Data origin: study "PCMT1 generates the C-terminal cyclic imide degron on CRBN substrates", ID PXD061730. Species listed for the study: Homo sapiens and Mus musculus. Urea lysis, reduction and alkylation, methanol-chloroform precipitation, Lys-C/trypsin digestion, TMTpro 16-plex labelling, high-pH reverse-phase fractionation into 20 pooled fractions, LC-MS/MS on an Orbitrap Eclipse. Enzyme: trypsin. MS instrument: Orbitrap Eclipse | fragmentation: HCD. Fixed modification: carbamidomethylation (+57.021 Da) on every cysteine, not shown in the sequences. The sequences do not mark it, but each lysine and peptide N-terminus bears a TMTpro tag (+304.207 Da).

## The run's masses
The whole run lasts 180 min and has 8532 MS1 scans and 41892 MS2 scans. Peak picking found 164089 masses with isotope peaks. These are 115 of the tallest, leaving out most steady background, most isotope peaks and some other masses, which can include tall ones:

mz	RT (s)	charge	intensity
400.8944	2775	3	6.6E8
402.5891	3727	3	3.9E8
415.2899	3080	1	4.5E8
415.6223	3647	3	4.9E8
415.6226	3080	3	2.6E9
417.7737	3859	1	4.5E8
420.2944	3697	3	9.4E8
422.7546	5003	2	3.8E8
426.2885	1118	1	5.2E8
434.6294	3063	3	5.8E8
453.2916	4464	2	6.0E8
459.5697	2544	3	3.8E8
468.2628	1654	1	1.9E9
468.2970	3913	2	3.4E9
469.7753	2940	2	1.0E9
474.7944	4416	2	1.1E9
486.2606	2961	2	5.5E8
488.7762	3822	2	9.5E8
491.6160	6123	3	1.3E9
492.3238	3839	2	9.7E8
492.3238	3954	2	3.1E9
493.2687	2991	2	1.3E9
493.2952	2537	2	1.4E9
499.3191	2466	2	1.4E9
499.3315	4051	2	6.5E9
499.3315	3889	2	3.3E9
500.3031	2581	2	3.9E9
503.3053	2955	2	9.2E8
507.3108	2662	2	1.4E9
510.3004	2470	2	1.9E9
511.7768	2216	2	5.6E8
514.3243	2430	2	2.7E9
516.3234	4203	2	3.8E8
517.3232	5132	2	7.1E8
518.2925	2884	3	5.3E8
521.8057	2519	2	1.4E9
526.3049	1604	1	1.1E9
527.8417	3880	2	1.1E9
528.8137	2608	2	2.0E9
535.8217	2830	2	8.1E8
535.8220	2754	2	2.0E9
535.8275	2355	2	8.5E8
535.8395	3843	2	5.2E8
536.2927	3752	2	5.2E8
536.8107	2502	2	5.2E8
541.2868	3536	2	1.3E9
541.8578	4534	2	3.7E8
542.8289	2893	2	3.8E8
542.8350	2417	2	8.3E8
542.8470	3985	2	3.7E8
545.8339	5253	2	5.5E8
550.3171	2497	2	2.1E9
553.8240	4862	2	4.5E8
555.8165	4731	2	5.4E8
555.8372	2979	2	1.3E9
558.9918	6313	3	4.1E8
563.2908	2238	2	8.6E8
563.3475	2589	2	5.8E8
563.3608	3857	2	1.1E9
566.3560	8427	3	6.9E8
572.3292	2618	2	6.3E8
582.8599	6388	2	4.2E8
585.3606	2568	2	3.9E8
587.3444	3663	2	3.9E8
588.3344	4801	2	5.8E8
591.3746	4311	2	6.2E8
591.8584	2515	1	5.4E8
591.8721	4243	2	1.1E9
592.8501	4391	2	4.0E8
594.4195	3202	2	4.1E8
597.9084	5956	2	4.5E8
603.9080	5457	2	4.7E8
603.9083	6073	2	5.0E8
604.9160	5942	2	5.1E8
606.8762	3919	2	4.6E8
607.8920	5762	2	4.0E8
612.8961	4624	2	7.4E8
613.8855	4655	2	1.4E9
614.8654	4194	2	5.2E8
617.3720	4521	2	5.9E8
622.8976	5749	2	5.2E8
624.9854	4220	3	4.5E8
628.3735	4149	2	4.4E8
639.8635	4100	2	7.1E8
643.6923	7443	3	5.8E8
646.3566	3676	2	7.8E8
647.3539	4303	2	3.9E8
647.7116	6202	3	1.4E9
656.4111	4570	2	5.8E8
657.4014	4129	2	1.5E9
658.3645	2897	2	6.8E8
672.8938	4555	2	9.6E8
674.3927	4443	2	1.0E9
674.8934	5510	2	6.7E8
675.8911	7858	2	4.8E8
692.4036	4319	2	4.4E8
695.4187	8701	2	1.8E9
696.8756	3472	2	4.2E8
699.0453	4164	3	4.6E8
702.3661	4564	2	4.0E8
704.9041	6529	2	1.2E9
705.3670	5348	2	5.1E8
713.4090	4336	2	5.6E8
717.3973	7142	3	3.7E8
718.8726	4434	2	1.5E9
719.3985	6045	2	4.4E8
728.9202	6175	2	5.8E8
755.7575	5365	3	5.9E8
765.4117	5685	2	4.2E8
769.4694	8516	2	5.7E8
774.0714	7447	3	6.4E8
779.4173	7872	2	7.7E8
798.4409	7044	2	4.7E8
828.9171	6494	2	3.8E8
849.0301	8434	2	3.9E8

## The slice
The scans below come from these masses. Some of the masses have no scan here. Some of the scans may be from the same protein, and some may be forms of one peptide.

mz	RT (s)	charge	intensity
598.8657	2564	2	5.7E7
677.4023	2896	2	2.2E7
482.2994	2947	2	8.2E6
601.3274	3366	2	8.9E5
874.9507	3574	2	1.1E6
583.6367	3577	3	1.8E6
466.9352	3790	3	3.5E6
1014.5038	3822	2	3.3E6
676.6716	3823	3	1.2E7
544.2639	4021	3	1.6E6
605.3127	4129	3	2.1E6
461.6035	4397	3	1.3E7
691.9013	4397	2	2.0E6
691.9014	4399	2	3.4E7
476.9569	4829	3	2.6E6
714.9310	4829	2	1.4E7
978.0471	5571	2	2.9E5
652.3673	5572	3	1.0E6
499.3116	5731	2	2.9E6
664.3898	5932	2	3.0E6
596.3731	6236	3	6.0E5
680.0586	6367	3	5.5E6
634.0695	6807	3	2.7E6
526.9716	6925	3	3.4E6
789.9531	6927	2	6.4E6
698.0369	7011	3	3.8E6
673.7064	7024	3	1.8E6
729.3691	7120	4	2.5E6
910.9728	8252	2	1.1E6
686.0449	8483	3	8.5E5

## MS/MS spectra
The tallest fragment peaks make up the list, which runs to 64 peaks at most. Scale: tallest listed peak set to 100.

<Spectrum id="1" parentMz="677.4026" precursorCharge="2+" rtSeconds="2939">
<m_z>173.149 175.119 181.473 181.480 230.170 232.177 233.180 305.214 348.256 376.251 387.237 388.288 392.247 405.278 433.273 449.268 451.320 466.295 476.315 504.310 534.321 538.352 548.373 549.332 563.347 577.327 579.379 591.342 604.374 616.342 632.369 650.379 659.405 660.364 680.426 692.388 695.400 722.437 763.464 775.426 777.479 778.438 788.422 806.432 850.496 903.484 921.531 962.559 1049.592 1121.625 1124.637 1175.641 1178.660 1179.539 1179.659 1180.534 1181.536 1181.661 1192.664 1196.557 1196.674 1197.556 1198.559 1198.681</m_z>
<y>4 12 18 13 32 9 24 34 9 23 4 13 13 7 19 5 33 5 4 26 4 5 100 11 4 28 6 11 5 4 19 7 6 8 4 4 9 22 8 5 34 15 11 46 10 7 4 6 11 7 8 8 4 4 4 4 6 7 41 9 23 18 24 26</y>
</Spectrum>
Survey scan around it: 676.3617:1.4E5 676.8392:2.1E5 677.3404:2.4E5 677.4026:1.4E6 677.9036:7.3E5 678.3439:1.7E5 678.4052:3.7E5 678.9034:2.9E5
Marked peaks: 451.32 = y1 | 548.37 = y2 | 763.46 = y4 | 850.50 = y5 | 376.25 = b1 | 504.31 = b2 | 591.34 = b3 | 806.43 = b5 | 903.48 = b6 | 659.41 = y3-NH3 | 660.36 = b4-H2O | 788.42 = b5-H2O | 348.26 = a1 | 476.32 = a2 | 563.35 = a3 | 778.44 = a5 | 305.21 = cleaved tag
Best hit: AQSSQPK, 90%
Source protein: Anamorsin (Ciapin1, Q8WTY4)

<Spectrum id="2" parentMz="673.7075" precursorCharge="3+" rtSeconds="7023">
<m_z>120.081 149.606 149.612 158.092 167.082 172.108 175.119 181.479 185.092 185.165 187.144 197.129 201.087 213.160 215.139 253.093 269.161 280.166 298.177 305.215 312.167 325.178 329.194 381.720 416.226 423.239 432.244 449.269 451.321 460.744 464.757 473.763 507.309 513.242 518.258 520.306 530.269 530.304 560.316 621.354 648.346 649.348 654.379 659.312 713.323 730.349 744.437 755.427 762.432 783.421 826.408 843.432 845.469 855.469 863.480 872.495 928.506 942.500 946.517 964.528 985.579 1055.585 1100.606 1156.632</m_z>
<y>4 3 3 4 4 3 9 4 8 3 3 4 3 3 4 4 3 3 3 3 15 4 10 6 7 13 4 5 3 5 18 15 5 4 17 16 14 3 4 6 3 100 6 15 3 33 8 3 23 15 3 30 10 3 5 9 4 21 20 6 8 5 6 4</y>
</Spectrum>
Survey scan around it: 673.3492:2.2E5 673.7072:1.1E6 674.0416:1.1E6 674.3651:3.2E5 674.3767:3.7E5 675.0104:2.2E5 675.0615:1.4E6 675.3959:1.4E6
Marked peaks: 175.12 = y1 | 329.19 = y3 | 416.23 = y4 | 530.27 = y5 | 659.31 = y6 | 730.35 = y7 | 843.43 = y8 | 942.50 = y9 | 1055.59 = y10 | 1156.63 = y11 | 449.27 = b2 | 520.31 = b3 | 649.35 = b4 | 762.43 = b5 | 863.48 = b6 | 964.53 = b7 | 158.09 = y1-NH3 | 312.17 = y3-NH3 | 513.24 = y5-NH3 | 713.32 = y7-NH3 | 826.41 = y8-NH3 | 845.47 = b6-H2O | 946.52 = b7-H2O | 621.35 = a4 | 167.08 = int. SP-H2O | 185.09 = int. SP | 185.17 = int. LV-CO | 187.14 = int. IT-CO | 197.13 = int. IT-H2O | 201.09 = int. AE | 213.16 = int. LV | 215.14 = int. IT | 305.22 = cleaved tag
Best hit: GSAEITTLVLAENSPGR, 99%
Source protein: Structural maintenance of chromosomes flexible hinge domain-containing protein 1 (Smchd1, Q6P5D8)

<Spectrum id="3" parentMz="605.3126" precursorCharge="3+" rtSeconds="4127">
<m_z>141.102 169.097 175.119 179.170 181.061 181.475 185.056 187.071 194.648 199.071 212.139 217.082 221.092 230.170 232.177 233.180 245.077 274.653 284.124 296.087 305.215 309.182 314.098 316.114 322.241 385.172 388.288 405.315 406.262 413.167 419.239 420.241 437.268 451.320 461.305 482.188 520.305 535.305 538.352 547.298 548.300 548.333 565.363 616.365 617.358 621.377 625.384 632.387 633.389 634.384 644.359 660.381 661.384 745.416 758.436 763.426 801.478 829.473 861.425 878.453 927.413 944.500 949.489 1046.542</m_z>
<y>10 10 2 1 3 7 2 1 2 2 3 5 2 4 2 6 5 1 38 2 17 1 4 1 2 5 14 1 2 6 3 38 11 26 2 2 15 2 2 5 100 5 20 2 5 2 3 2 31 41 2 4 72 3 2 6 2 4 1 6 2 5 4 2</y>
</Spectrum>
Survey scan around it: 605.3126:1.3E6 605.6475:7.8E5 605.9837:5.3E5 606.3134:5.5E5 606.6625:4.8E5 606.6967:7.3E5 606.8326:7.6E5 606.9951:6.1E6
Marked peaks: no ion series assigned
Best hit: no reliable match

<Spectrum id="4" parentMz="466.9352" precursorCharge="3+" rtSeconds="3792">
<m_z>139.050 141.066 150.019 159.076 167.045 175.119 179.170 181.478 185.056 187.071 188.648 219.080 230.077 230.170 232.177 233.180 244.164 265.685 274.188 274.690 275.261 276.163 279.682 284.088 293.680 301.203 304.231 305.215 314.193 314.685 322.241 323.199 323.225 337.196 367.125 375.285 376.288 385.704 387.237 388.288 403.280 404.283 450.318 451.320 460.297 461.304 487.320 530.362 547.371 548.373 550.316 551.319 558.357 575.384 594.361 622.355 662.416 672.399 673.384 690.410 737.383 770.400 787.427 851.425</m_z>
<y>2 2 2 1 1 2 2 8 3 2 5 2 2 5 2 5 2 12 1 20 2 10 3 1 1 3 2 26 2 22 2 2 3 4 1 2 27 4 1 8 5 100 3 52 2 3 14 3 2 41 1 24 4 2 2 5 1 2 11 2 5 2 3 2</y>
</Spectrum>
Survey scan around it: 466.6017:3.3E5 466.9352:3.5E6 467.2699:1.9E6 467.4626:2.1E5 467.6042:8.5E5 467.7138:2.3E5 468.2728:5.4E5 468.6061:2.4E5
Marked peaks: 451.32 = y1 | 548.37 = y2 | 274.69 = y2^2 | 662.42 = y3 | 404.28 = b1 | 551.32 = b2 | 622.36 = b3 | 737.38 = b4 | 851.43 = b5 | 530.36 = y2-H2O | 323.20 = y3-NH3^2 | 487.32 = b2-CH4SO | 558.36 = b3-CH4SO | 673.38 = b4-CH4SO | 787.43 = b5-CH4SO | 376.29 = a1 | 594.36 = a3 | 159.08 = int. AD-CO | 187.07 = int. AD | 219.08 = int. M[+15.9949]A | 230.08 = int. DN | 305.22 = cleaved tag
Best hit: VM[+15.9949]ADNPK, 99%
Source protein: Enoyl-CoA delta isomerase 1, mitochondrial (Eci1, P42125)

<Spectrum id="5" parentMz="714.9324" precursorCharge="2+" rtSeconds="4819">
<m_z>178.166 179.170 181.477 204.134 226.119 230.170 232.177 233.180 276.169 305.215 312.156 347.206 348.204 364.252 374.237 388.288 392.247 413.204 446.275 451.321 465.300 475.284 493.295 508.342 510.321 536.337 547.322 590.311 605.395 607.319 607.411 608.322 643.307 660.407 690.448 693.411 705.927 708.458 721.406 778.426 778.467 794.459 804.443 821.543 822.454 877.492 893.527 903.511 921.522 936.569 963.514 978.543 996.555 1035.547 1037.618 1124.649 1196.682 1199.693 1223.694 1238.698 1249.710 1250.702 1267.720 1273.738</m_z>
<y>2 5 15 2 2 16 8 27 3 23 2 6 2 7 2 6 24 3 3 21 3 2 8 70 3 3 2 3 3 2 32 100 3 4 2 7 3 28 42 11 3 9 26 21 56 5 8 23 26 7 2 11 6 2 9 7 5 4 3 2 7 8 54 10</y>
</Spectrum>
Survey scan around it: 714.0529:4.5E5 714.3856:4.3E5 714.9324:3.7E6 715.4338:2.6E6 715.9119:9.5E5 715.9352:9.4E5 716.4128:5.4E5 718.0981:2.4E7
Marked peaks: 451.32 = y1 | 508.34 = y2 | 607.41 = y3 | 708.46 = y4 | 821.54 = y5 | 936.57 = y6 | 1037.62 = y7 | 392.25 = b1 | 493.30 = b2 | 608.32 = b3 | 721.41 = b4 | 822.45 = b5 | 921.52 = b6 | 978.54 = b7 | 690.45 = y4-H2O | 475.28 = b2-H2O | 590.31 = b3-H2O | 804.44 = b5-H2O | 903.51 = b6-H2O | 364.25 = a1 | 465.30 = a2 | 693.41 = a4 | 794.46 = a5 | 893.53 = a6 | 705.93 = parent-H2O^2 | 305.22 = cleaved tag
Best hit: STDLTVGK, 99%
Source protein: Voltage-dependent P/Q-type calcium channel subunit alpha-1A (Cacna1a, P97445)

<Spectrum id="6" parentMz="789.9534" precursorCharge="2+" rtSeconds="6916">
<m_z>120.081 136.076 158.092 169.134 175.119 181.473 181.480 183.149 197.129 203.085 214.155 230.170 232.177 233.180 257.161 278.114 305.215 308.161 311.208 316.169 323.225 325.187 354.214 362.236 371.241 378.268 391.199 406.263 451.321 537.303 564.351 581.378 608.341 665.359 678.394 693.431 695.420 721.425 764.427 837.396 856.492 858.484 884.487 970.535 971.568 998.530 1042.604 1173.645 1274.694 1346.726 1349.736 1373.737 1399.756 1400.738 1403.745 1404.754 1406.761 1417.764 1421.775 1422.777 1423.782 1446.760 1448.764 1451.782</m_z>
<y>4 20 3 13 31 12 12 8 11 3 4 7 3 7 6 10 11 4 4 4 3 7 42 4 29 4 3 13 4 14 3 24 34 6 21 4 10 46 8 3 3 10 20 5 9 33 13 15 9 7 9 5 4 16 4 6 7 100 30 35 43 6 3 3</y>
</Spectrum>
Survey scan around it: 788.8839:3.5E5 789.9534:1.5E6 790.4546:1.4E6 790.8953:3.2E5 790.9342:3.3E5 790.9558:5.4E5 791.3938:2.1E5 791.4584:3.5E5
Marked peaks: 175.12 = y1 | 371.24 = y3 | 581.38 = y5 | 695.42 = y6 | 858.48 = y7 | 971.57 = y8 | 1042.60 = y9 | 1173.65 = y10 | 406.26 = b1 | 537.30 = b2 | 608.34 = b3 | 721.43 = b4 | 884.49 = b5 | 998.53 = b6 | 158.09 = y1-NH3 | 257.16 = y2-NH3 | 354.21 = y3-NH3 | 564.35 = y5-NH3 | 678.39 = y6-NH3 | 378.27 = a1 | 693.43 = a4 | 856.49 = a5 | 970.54 = a6 | 169.13 = int. PV-CO | 197.13 = int. PV | 203.09 = int. MA | 278.11 = int. YN | 316.17 = int. MAL | 325.19 = int. NPI | 391.20 = int. LYN | 136.08 = Imm-Y | 305.22 = cleaved tag
Best hit: TMALYNPIPVR, 99%
Source protein: Voltage-dependent P/Q-type calcium channel subunit alpha-1A (Cacna1a, P97445) (or a close relative)

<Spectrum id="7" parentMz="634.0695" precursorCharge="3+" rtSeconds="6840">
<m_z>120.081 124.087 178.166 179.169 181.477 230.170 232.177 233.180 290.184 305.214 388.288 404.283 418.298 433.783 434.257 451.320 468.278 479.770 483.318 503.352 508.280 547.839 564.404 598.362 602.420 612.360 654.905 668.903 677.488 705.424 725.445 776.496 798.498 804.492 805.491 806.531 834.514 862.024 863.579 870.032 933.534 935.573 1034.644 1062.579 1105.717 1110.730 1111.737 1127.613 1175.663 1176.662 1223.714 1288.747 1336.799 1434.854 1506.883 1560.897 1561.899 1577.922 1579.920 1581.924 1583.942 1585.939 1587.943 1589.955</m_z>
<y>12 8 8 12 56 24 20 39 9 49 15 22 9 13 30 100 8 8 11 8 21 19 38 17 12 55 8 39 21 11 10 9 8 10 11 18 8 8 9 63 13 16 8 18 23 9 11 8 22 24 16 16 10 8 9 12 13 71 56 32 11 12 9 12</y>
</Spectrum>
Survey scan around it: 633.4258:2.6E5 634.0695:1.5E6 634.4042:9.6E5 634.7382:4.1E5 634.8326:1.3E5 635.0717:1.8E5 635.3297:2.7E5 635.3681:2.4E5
Marked peaks: 451.32 = y1 | 564.40 = y2 | 677.49 = y3 | 806.53 = y4 | 935.57 = y5 | 1034.64 = y6 | 434.26 = b1 | 433.78 = b2^2 | 483.32 = b3^2 | 547.84 = b4^2 | 1223.71 = b5 | 612.36 = b5^2 | 1336.80 = b6 | 668.90 = b6^2 | 725.45 = b7^2 | 305.21 = cleaved tag
Best hit: EKVEELIK, 90%

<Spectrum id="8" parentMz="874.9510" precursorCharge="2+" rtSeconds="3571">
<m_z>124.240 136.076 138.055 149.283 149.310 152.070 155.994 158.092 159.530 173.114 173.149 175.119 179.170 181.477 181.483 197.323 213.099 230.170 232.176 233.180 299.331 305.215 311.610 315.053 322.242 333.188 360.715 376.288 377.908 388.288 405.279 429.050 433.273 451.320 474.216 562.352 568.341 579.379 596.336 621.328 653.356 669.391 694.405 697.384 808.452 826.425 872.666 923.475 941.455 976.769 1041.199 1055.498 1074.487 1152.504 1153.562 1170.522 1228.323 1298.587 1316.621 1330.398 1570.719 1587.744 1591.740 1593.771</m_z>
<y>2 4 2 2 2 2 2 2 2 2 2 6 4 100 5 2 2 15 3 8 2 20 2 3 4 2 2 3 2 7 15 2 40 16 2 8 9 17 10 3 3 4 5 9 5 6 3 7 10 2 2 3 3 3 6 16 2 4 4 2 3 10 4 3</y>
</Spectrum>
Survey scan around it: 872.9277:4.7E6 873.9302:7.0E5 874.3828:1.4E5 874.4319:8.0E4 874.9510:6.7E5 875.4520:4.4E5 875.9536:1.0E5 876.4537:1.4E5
Marked peaks: 451.32 = y1 | 579.38 = y2 | 694.41 = y3 | 808.45 = y4 | 923.48 = y5 | 1153.56 = y7 | 1316.62 = y8 | 433.27 = b1 | 596.34 = b2 | 697.38 = b3 | 826.43 = b4 | 941.46 = b5 | 1055.50 = b6 | 1170.52 = b7 | 1298.59 = b8 | 562.35 = y2-NH3 | 1152.50 = b7-H2O | 405.28 = a1 | 568.34 = a2 | 669.39 = a3 | 136.08 = Imm-Y | 305.22 = cleaved tag
Best hit: QYTEDNDQK, 99%
Source protein: GATOR2 complex protein MIOS (Mios, Q8VE19)

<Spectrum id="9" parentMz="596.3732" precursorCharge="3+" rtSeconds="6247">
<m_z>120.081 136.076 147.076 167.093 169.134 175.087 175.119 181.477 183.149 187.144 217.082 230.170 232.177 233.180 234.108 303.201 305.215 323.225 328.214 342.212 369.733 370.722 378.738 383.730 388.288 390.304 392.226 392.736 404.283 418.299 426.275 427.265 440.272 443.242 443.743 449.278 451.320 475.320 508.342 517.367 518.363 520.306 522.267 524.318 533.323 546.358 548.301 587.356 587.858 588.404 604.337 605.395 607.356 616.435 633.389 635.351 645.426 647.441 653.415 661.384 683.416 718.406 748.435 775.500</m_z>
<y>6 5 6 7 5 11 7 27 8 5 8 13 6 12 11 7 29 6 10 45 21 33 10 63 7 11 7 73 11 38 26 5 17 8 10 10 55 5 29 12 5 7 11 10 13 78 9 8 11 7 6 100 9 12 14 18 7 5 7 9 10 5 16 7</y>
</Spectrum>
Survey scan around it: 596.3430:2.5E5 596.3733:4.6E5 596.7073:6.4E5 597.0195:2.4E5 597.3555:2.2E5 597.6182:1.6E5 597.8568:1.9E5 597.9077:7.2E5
Marked peaks: 451.32 = y1 | 508.34 = y2 | 605.40 = y3 | 303.20 = y3^2 | 418.30 = b1 | 546.36 = b2 | 683.42 = b3 | 342.21 = b3^2 | 392.74 = b4^2 | 449.28 = b5^2 | 383.73 = b4-H2O^2 | 440.27 = b5-H2O^2 | 533.32 = b7-H2O^2 | 390.30 = a1 | 518.36 = a2 | 305.22 = cleaved tag
Best hit: LQHTLVSVPGK, 99%
Source protein: Kelch repeat and BTB domain-containing protein 4 (Kbtbd4, Q8R179)

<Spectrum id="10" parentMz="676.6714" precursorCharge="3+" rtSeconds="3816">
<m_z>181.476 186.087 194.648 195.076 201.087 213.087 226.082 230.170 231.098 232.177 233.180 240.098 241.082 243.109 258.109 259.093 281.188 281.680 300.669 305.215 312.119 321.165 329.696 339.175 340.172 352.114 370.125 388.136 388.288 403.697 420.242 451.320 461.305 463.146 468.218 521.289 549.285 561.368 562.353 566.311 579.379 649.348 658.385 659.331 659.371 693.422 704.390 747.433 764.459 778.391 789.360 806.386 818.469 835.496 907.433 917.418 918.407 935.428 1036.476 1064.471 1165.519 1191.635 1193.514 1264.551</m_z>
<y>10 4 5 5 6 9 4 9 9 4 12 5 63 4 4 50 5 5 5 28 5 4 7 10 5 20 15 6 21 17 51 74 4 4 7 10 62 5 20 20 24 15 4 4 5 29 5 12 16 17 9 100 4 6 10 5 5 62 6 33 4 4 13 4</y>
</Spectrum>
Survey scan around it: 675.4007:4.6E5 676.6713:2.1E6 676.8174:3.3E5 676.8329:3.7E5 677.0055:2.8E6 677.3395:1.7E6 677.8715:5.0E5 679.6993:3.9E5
Marked peaks: 451.32 = y1 | 579.38 = y2 | 693.42 = y3 | 764.46 = y4 | 835.50 = y5 | 420.24 = b1 | 549.29 = b2 | 806.39 = b4 | 935.43 = b5 | 1064.47 = b6 | 1193.51 = b7 | 1264.55 = b8 | 561.37 = y2-H2O | 562.35 = y2-NH3 | 281.68 = y2-NH3^2 | 747.43 = y4-NH3 | 818.47 = y5-NH3 | 659.33 = b3-H2O | 789.36 = b4-NH3 | 917.42 = b5-H2O | 918.41 = b5-NH3 | 521.29 = a2 | 649.35 = a3 | 778.39 = a4 | 907.43 = a5 | 1036.48 = a6 | 1165.52 = a7 | 186.09 = int. AN | 201.09 = int. EA | 231.10 = int. EE-CO | 240.10 = int. EQ-H2O | 241.08 = int. EE-H2O | 243.11 = int. NQ | 258.11 = int. EQ | 259.09 = int. EE | 370.13 = int. EEE-H2O | 388.14 = int. EEE | 305.22 = cleaved tag
Best hit: DEQEEEEAANQK, 99%
Source protein: Voltage-dependent P/Q-type calcium channel subunit alpha-1A (Cacna1a, P97445)

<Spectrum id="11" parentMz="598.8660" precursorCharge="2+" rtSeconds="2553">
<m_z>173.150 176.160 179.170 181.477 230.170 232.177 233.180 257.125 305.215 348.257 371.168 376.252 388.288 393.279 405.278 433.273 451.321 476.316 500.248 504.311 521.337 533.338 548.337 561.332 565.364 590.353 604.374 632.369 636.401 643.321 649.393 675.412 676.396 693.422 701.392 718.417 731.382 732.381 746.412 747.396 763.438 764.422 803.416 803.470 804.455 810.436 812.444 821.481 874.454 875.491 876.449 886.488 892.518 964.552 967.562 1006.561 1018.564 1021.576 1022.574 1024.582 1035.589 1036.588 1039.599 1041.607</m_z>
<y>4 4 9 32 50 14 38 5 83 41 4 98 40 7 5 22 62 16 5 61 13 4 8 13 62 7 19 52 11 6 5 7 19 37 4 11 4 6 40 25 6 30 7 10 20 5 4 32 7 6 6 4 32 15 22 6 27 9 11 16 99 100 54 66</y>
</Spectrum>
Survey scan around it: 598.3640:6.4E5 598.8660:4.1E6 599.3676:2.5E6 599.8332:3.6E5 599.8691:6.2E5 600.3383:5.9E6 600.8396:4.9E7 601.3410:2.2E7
Marked peaks: 451.32 = y1 | 565.36 = y2 | 636.40 = y3 | 693.42 = y4 | 821.48 = y6 | 376.25 = b1 | 433.27 = b2 | 504.31 = b3 | 561.33 = b4 | 632.37 = b5 | 746.41 = b6 | 548.34 = y2-NH3 | 675.41 = y4-H2O | 676.40 = y4-NH3 | 804.46 = y6-NH3 | 348.26 = a1 | 405.28 = a2 | 476.32 = a3 | 533.34 = a4 | 604.37 = a5 | 718.42 = a6 | 590.35 = parent-NH3^2 | 257.13 = int. GAGA | 305.22 = cleaved tag
Best hit: AGAGANK, 40% or AGAGNAK, 35%
The peaks leave doubt about the order of one residue pair.

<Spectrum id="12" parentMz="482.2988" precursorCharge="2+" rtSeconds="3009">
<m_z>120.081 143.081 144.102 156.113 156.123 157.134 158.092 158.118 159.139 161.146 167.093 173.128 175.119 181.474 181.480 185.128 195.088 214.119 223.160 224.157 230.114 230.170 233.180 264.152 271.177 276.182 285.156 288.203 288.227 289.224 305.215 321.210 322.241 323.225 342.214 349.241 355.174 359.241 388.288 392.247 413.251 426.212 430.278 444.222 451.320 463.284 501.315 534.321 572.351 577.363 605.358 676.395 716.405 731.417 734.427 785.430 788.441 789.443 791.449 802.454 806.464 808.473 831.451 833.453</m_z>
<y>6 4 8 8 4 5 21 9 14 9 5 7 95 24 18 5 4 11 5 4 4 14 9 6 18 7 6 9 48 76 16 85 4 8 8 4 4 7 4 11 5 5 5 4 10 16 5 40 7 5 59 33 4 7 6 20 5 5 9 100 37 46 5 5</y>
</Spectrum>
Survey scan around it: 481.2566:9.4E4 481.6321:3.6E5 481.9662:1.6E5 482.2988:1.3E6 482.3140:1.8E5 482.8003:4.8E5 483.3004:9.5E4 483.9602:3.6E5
Marked peaks: 175.12 = y1 | 288.20 = y2 | 359.24 = y3 | 430.28 = y4 | 501.32 = y5 | 572.35 = y6 | 392.25 = b1 | 463.28 = b2 | 534.32 = b3 | 605.36 = b4 | 676.40 = b5 | 158.09 = y1-NH3 | 271.18 = y2-NH3 | 342.21 = y3-NH3 | 413.25 = y4-NH3 | 577.36 = a4 | 214.12 = int. AAA | 285.16 = int. AAAA | 305.22 = cleaved tag
Best hit: SAAAALR, 99%
Source protein: Adenylyltransferase and sulfurtransferase MOCS3 (Mocs3, A2BDX3) (or a close relative)

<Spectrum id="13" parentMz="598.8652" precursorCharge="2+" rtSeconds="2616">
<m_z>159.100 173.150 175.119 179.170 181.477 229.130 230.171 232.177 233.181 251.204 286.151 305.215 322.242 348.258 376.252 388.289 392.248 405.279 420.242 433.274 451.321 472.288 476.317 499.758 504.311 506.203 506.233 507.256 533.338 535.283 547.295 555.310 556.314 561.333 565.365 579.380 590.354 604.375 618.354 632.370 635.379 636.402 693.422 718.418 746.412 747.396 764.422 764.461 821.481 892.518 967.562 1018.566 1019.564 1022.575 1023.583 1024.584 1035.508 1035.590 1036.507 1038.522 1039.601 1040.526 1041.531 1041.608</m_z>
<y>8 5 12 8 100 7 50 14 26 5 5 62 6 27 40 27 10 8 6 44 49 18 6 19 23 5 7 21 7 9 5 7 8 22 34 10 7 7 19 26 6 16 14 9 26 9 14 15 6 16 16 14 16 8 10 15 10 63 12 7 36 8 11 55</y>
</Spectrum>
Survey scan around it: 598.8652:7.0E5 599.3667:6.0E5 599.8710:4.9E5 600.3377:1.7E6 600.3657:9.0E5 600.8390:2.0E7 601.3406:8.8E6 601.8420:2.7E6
Marked peaks: 451.32 = y1 | 636.40 = y3 | 693.42 = y4 | 764.46 = y5 | 821.48 = y6 | 376.25 = b1 | 433.27 = b2 | 504.31 = b3 | 561.33 = b4 | 746.41 = b6 | 348.26 = a1 | 405.28 = a2 | 476.32 = a3 | 533.34 = a4 | 718.42 = a6 | 590.35 = parent-NH3^2 | 305.22 = cleaved tag
Best hit: AGAGNAK, 60% or AGAGANK, 25% or AGGAGAGK, 10%
Source protein: Isoform Beta of Metabotropic glutamate receptor 1 (GRM1, Q13255-2, Homo sapiens) (or a close relative), if the peptide is right

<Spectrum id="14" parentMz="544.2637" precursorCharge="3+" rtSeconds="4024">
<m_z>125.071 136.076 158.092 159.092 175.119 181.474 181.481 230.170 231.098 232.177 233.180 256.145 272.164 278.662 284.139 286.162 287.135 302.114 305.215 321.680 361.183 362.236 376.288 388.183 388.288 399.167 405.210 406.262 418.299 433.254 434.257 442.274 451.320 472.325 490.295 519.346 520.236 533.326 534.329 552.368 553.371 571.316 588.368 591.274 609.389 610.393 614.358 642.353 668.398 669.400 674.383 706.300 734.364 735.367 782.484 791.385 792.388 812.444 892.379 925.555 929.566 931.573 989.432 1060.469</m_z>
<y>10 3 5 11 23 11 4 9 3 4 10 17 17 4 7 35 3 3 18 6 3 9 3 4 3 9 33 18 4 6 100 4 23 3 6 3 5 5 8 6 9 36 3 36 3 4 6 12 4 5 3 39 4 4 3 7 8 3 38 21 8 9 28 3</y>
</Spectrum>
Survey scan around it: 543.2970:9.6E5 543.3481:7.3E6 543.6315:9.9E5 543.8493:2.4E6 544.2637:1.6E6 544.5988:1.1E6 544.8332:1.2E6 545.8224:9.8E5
Marked peaks: 175.12 = y1 | 405.21 = y3 | 520.24 = y4 | 591.27 = y5 | 706.30 = y6 | 892.38 = y7 | 989.43 = y8 | 1060.47 = y9 | 434.26 = b1 | 571.32 = b2 | 286.16 = b2^2 | 642.35 = b3 | 321.68 = b3^2 | 158.09 = y1-NH3 | 287.14 = y2-NH3 | 388.18 = y3-NH3 | 406.26 = a1 | 614.36 = a3 | 231.10 = int. TE | 256.15 = int. PW-CO | 284.14 = int. PW | 302.11 = int. WD | 399.17 = int. PWD | 159.09 = Imm-W | 305.22 = cleaved tag
Best hit: EHAPWDADTER, 99%
Source protein: Voltage-dependent P/Q-type calcium channel subunit alpha-1A (Cacna1a, P97445)

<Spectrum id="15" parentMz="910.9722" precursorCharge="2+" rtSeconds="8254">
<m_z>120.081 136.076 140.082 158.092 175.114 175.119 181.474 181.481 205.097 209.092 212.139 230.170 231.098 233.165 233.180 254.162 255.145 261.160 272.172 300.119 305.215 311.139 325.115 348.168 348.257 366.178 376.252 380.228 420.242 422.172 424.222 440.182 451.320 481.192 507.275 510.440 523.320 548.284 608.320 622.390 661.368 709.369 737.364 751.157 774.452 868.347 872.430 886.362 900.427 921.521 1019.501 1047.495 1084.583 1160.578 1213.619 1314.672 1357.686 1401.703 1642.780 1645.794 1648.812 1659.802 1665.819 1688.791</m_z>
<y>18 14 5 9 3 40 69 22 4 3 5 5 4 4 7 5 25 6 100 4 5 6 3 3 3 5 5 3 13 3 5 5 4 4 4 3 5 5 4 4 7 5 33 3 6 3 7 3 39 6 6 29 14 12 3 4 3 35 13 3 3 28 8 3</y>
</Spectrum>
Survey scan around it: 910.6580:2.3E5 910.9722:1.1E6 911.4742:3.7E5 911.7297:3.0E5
Marked peaks: 175.12 = y1 | 272.17 = y2 | 548.28 = y4 | 661.37 = y5 | 774.45 = y6 | 921.52 = y7 | 1084.58 = y8 | 1213.62 = y9 | 1314.67 = y10 | 1401.70 = y11 | 420.24 = b1 | 507.28 = b2 | 608.32 = b3 | 737.36 = b4 | 900.43 = b5 | 1047.50 = b6 | 1160.58 = b7 | 158.09 = y1-NH3 | 254.16 = y2-H2O | 255.15 = y2-NH3 | 709.37 = a4 | 872.43 = a5 | 1019.50 = a6 | 231.10 = int. TE | 233.17 = int. FI-CO | 261.16 = int. FI | 311.14 = int. YF | 422.17 = int. EYF-H2O | 424.22 = int. YFI | 440.18 = int. EYF | 481.19 = int. STEY | 120.08 = Imm-F | 136.08 = Imm-Y | 305.22 = cleaved tag
Best hit: DSTEYFIIFEPR, 99%
Source protein: Structural maintenance of chromosomes flexible hinge domain-containing protein 1 (Smchd1, Q6P5D8)

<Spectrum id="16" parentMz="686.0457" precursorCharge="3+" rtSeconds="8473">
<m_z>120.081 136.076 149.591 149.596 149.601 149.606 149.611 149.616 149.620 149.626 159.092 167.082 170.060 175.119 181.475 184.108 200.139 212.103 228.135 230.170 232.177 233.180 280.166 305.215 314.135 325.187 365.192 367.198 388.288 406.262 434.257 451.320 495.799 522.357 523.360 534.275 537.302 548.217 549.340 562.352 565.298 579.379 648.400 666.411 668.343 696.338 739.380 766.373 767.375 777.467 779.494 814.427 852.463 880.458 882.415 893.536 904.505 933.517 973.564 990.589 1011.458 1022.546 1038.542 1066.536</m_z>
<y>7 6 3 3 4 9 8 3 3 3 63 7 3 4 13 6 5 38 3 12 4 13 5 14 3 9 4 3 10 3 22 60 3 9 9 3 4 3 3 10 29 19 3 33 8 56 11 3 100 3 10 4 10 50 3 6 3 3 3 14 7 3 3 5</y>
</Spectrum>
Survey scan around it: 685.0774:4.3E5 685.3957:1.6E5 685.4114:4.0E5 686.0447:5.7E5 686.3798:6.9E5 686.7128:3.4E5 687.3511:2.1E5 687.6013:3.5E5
Marked peaks: 451.32 = y1 | 579.38 = y2 | 666.41 = y3 | 779.49 = y4 | 893.54 = y5 | 990.59 = y6 | 495.80 = y6^2 | 434.26 = b1 | 565.30 = b2 | 696.34 = b3 | 767.38 = b4 | 880.46 = b5 | 1066.54 = b6 | 562.35 = y2-NH3 | 648.40 = y3-H2O | 973.56 = y6-NH3 | 406.26 = a1 | 537.30 = a2 | 668.34 = a3 | 739.38 = a4 | 852.46 = a5 | 1038.54 = a6 | 184.11 = int. PN-CO | 200.14 = int. NL-CO | 212.10 = int. PN | 228.14 = int. NL | 325.19 = int. PNL | 159.09 = Imm-W | 305.22 = cleaved tag
Best hit: EMMAIWPNLSQK, 99%
Source protein: Voltage-dependent P/Q-type calcium channel subunit alpha-1A (Cacna1a, P97445)

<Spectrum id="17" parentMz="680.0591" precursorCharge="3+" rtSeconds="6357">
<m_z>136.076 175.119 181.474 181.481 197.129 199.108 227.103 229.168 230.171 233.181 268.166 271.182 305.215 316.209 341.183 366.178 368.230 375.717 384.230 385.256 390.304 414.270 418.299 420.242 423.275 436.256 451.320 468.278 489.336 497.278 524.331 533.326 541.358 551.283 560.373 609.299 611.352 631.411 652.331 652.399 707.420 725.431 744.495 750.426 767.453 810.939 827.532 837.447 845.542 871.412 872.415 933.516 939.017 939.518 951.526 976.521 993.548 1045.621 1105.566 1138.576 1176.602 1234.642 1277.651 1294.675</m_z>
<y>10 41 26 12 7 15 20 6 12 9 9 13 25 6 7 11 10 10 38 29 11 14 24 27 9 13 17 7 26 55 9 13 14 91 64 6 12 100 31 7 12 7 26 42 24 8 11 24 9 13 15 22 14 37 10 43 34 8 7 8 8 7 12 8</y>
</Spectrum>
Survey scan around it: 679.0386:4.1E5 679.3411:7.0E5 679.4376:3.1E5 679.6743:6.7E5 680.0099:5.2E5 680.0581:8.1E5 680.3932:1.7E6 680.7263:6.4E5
Marked peaks: 175.12 = y1 | 385.26 = y3 | 541.36 = y4 | 271.18 = y4^2 | 767.45 = y6 | 384.23 = y6^2 | 993.55 = y8 | 497.28 = y8^2 | 1294.68 = y11 | 810.94 = y15^2 | 418.30 = b1 | 489.34 = b2 | 560.37 = b3 | 631.41 = b4 | 744.50 = b5 | 845.54 = b6 | 1045.62 = b8 | 368.23 = y3-NH3 | 524.33 = y4-NH3 | 750.43 = y6-NH3 | 375.72 = y6-NH3^2 | 976.52 = y8-NH3 | 1105.57 = y9-NH3 | 1176.60 = y10-NH3 | 1277.65 = y11-NH3 | 827.53 = b6-H2O | 390.30 = a1 | 199.11 = int. EP-CO | 227.10 = int. EP | 609.30 = int. PEPER | 305.22 = cleaved tag
Best hit: LAAALTAEPEPERPLR, 99%
Source protein: Adenylyltransferase and sulfurtransferase MOCS3 (Mocs3, A2BDX3)

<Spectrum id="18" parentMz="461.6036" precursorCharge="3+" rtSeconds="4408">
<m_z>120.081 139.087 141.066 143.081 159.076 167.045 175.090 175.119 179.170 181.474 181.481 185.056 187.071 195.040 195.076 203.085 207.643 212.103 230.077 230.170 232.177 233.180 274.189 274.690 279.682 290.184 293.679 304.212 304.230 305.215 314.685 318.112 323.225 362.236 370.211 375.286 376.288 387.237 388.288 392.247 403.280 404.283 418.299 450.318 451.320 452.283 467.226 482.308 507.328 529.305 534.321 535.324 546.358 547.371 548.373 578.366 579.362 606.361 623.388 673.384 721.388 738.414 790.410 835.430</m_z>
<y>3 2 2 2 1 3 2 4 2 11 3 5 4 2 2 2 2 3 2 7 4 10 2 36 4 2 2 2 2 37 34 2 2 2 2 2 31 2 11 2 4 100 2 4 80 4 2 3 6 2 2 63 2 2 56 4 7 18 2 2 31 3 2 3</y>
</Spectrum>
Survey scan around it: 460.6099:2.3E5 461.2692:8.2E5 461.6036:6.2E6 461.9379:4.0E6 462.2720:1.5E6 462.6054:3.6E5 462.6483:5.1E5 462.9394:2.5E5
Relative to scan 4, this peptide measures about 15.99 Da lighter. Recurring here: scan 4's b1, y1, y2 and y2^2. Shifted by that mass: scan 4's b2 to 535.32, b3 to 606.36, b4 to 721.39, b5 to 835.43.
Marked peaks: 451.32 = y1 | 548.37 = y2 | 274.69 = y2^2 | 404.28 = b1 | 535.32 = b2 | 606.36 = b3 | 721.39 = b4 | 835.43 = b5 | 376.29 = a1 | 507.33 = a2 | 578.37 = a3 | 159.08 = int. AD-CO | 175.09 = int. MA-CO | 187.07 = int. AD | 203.09 = int. MA | 212.10 = int. NP | 230.08 = int. DN | 318.11 = int. MAD | 305.22 = cleaved tag
Best hit: VMADNPK, 98%
Source protein: Enoyl-CoA delta isomerase 1, mitochondrial (Eci1, P42125)

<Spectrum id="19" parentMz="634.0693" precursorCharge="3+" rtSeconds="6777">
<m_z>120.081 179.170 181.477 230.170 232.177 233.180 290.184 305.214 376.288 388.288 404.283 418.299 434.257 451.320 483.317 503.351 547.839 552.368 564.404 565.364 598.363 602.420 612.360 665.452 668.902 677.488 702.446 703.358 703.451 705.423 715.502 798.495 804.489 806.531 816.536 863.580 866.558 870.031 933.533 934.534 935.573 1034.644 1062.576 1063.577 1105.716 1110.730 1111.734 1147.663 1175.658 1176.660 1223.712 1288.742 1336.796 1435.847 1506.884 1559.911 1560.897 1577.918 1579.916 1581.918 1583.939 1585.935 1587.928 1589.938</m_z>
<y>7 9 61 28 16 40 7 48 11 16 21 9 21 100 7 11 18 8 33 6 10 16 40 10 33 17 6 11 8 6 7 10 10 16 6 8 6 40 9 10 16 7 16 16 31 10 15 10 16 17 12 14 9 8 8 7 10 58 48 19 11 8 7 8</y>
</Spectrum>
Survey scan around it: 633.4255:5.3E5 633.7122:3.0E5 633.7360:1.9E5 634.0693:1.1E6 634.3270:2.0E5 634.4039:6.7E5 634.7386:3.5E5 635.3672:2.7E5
Same precursor as scan 7. Recurring here: scan 7's b6, b6^2, y1, y2, y3, y4, y5 and y6.
Marked peaks: 451.32 = y1 | 564.40 = y2 | 677.49 = y3 | 806.53 = y4 | 935.57 = y5 | 1034.64 = y6 | 434.26 = b1 | 866.56 = b2 | 483.32 = b3^2 | 547.84 = b4^2 | 1223.71 = b5 | 612.36 = b5^2 | 1336.80 = b6 | 668.90 = b6^2 | 305.21 = cleaved tag
Best hit: EKVEELIK, 90%

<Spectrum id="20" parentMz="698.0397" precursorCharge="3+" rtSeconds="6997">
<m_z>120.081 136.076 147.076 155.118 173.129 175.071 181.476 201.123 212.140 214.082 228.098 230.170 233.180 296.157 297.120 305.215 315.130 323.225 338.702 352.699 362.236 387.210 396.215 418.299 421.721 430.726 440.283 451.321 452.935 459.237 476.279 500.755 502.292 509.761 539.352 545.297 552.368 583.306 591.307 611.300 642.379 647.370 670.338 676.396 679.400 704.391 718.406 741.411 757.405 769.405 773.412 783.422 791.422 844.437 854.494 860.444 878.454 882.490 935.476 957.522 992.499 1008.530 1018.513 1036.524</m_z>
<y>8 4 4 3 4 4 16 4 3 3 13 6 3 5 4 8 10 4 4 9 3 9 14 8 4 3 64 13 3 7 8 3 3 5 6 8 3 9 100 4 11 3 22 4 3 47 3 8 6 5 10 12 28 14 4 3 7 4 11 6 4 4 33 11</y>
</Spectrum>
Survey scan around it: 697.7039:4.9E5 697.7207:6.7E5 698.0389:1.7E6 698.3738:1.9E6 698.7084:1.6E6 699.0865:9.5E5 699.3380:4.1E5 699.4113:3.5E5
Marked peaks: 451.32 = y1 | 362.24 = b1 | 476.28 = b2 | 591.31 = b3 | 704.39 = b4 | 791.42 = b5 | 773.41 = b5-H2O | 676.40 = a4 | 305.22 = cleaved tag
Best hit: GNDLSTISDTSPM[+15.9949]K isolated at M+2, 65%
Source protein: Voltage-dependent P/Q-type calcium channel subunit alpha-1A (Cacna1a, P97445), if the peptide is right

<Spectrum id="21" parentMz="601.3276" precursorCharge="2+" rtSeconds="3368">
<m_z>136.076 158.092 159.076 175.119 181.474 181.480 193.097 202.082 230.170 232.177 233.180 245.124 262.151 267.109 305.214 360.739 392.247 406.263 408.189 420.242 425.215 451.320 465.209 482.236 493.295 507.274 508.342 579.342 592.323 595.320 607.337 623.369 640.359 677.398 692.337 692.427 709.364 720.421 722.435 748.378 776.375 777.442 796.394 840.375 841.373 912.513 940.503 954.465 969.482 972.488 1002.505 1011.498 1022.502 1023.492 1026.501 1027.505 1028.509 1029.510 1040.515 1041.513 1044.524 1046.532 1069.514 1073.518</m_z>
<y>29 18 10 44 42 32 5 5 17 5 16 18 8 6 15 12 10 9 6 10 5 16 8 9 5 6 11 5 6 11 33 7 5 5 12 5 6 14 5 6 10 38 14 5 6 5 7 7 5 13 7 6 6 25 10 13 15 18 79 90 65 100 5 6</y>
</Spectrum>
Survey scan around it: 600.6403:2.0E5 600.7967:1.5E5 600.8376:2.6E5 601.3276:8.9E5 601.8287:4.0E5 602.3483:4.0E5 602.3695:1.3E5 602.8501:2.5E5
Marked peaks: 175.12 = y1 | 262.15 = y2 | 425.22 = y3 | 482.24 = y4 | 595.32 = y5 | 709.36 = y6 | 796.39 = y7 | 406.26 = b1 | 493.30 = b2 | 607.34 = b3 | 720.42 = b4 | 777.44 = b5 | 940.50 = b6 | 158.09 = y1-NH3 | 245.12 = y2-NH3 | 408.19 = y3-NH3 | 465.21 = y4-NH3 | 692.34 = y6-NH3 | 579.34 = a3 | 692.43 = a4 | 912.51 = a6 | 592.32 = parent-H2O^2 | 136.08 = Imm-Y | 305.21 = cleaved tag
Best hit: TSNLGYSR, 99%
Source protein: Zinc finger protein Pegasus (Ikzf5, Q8BU00)

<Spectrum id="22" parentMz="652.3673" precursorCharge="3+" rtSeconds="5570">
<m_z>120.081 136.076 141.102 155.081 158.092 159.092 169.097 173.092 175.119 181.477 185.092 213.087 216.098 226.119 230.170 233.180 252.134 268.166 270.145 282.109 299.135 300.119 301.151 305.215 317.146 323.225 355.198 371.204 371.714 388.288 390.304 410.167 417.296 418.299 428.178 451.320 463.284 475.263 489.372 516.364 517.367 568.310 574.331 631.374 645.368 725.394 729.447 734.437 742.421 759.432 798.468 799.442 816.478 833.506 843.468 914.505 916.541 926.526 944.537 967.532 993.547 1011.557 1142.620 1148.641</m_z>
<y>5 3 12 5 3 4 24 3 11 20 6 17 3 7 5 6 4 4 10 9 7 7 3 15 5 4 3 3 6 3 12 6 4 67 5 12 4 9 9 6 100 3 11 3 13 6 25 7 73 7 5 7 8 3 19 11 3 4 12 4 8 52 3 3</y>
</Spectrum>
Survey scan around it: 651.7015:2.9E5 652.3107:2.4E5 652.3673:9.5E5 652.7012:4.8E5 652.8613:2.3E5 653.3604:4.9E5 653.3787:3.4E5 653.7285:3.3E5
Marked peaks: 175.12 = y1 | 475.26 = y4 | 574.33 = y5 | 645.37 = y6 | 742.42 = y7 | 371.71 = y7^2 | 843.47 = y8 | 914.51 = y9 | 1011.56 = y10 | 418.30 = b1 | 517.37 = b2 | 729.45 = b4 | 816.48 = b5 | 944.54 = b6 | 158.09 = y1-NH3 | 371.20 = y3-NH3 | 725.39 = y7-NH3 | 993.55 = y10-H2O | 798.47 = b5-H2O | 926.53 = b6-H2O | 390.30 = a1 | 489.37 = a2 | 916.54 = a6 | 141.10 = int. PA-CO | 155.08 = int. AT-H2O | 169.10 = int. PA | 173.09 = int. AT | 185.09 = int. PD-CO | 213.09 = int. PD | 216.10 = int. SQ | 226.12 = int. QP | 252.13 = int. PAT-H2O | 268.17 = int. PAV | 270.15 = int. PAT | 282.11 = int. PDS-H2O | 300.12 = int. PDS | 301.15 = int. VSN | 355.20 = int. PAVS | 428.18 = int. PDSQ | 568.31 = int. PAVSNV | 305.22 = cleaved tag
Best hit: LVPDSQPATPAVSNVR, 99%
Source protein: Structural maintenance of chromosomes flexible hinge domain-containing protein 1 (Smchd1, Q6P5D8)

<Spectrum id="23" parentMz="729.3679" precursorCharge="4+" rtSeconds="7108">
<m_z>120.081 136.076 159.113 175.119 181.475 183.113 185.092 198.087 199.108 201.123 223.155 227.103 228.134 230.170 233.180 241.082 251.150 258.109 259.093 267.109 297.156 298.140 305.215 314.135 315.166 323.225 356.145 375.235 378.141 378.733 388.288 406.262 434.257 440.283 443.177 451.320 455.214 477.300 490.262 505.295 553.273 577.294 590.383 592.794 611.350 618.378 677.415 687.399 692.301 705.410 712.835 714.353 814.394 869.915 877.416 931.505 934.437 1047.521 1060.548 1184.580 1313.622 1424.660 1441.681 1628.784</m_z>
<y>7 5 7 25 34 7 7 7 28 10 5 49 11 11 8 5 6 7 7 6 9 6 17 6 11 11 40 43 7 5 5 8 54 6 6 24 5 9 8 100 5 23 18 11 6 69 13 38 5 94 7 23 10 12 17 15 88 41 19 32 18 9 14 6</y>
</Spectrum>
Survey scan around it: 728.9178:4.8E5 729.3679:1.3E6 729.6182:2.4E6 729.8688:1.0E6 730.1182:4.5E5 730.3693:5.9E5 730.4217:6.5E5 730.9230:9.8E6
Marked peaks: 175.12 = y1 | 375.24 = y3 | 490.26 = y4 | 577.29 = y5 | 714.35 = y6 | 877.42 = y7 | 934.44 = y8 | 1047.52 = y9 | 1184.58 = y10 | 592.79 = y10^2 | 1313.62 = y11 | 1441.68 = y12 | 814.39 = y14^2 | 434.26 = b1 | 505.30 = b2 | 618.38 = b3 | 705.41 = b4 | 931.51 = b6 | 1060.55 = b7 | 1424.66 = y12-NH3 | 712.84 = y12-NH3^2 | 869.92 = y15-NH3^2 | 687.40 = b4-H2O | 406.26 = a1 | 477.30 = a2 | 590.38 = a3 | 677.42 = a4 | 183.11 = int. LS-H2O | 185.09 = int. SP | 199.11 = int. PE-CO | 201.12 = int. LS | 223.16 = int. HL-CO | 227.10 = int. PE | 228.13 = int. VQ | 241.08 = int. EE-H2O | 251.15 = int. HL | 258.11 = int. QE | 259.09 = int. EE | 267.11 = int. EH | 297.16 = int. VQS-H2O | 314.14 = int. SPE | 315.17 = int. VQS | 356.15 = int. PEE | 443.18 = int. SPEE | 455.21 = int. PEEV | 136.08 = Imm-Y | 305.22 = cleaved tag
Best hit: EALSPEEVQSVQEHLGYHSDSLR, 99%
Source protein: Anamorsin (Ciapin1, Q8WTY4)

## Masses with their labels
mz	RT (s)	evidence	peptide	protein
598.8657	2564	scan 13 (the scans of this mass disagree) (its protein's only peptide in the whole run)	AGAGNAK (uncertain)	GRM1 (or a close relative), if the peptide is right (rests on one peptide)
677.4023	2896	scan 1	AQSSQPK	Ciapin1
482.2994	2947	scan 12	SAAAALR	Mocs3 (or a close relative)
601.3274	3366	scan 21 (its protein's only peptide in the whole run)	TSNLGYSR	Ikzf5 (rests on one peptide)
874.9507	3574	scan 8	QYTEDNDQK	Mios
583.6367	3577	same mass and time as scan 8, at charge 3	QYTEDNDQK	Mios
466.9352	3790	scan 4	VM[+15.9949]ADNPK	Eci1
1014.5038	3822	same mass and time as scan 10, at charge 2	DEQEEEEAANQK	Cacna1a
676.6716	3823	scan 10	DEQEEEEAANQK	Cacna1a
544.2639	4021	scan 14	EHAPWDADTER	Cacna1a
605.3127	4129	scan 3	unknown	-
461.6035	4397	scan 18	VMADNPK	Eci1
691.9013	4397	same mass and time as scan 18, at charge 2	VMADNPK	Eci1
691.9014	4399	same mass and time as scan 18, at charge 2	VMADNPK	Eci1
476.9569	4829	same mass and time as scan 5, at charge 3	STDLTVGK	Cacna1a
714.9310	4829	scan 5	STDLTVGK	Cacna1a
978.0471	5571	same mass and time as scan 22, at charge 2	LVPDSQPATPAVSNVR	Smchd1
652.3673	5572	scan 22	LVPDSQPATPAVSNVR	Smchd1
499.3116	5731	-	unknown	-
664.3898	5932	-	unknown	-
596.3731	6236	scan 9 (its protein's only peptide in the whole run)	LQHTLVSVPGK	Kbtbd4 (rests on one peptide)
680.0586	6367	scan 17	LAAALTAEPEPERPLR	Mocs3
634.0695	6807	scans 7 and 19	EKVEELIK	-
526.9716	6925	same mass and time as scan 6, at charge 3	TMALYNPIPVR	Cacna1a (or a close relative)
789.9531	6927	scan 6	TMALYNPIPVR	Cacna1a (or a close relative)
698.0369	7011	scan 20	GNDLSTISDTSPM[+15.9949]K isolated at M+2 (uncertain)	Cacna1a, if the peptide is right
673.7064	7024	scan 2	GSAEITTLVLAENSPGR	Smchd1
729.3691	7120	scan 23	EALSPEEVQSVQEHLGYHSDSLR	Ciapin1
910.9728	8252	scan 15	DSTEYFIIFEPR	Smchd1
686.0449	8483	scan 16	EMMAIWPNLSQK	Cacna1a

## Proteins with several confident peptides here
- Scans 1 and 23: 2 peptides of Anamorsin (Ciapin1, Q8WTY4). These scans cover residues 133-155 and 262-268 of its 309 residues.
- Scans 2, 15 and 22: 3 peptides of Structural maintenance of chromosomes flexible hinge domain-containing protein 1 (Smchd1, Q6P5D8). These scans cover residues 1492-1507 and 1569-1597 of its 2007 residues.
- Scans 5, 6, 10, 14 and 16: 5 peptides of Voltage-dependent P/Q-type calcium channel subunit alpha-1A (Cacna1a, P97445). These scans cover residues 60-70, 728-739, 894-904, 1877-1888 and 1899-1906 of its 2368 residues. 1 of the peptides could also come from a close relative. Scan 20 may belong here too.
- Scans 12 and 17: 2 peptides of Adenylyltransferase and sulfurtransferase MOCS3 (Mocs3, A2BDX3). These scans cover residues 28-43 and 140-146 of its 460 residues. 1 of the peptides could also come from a close relative.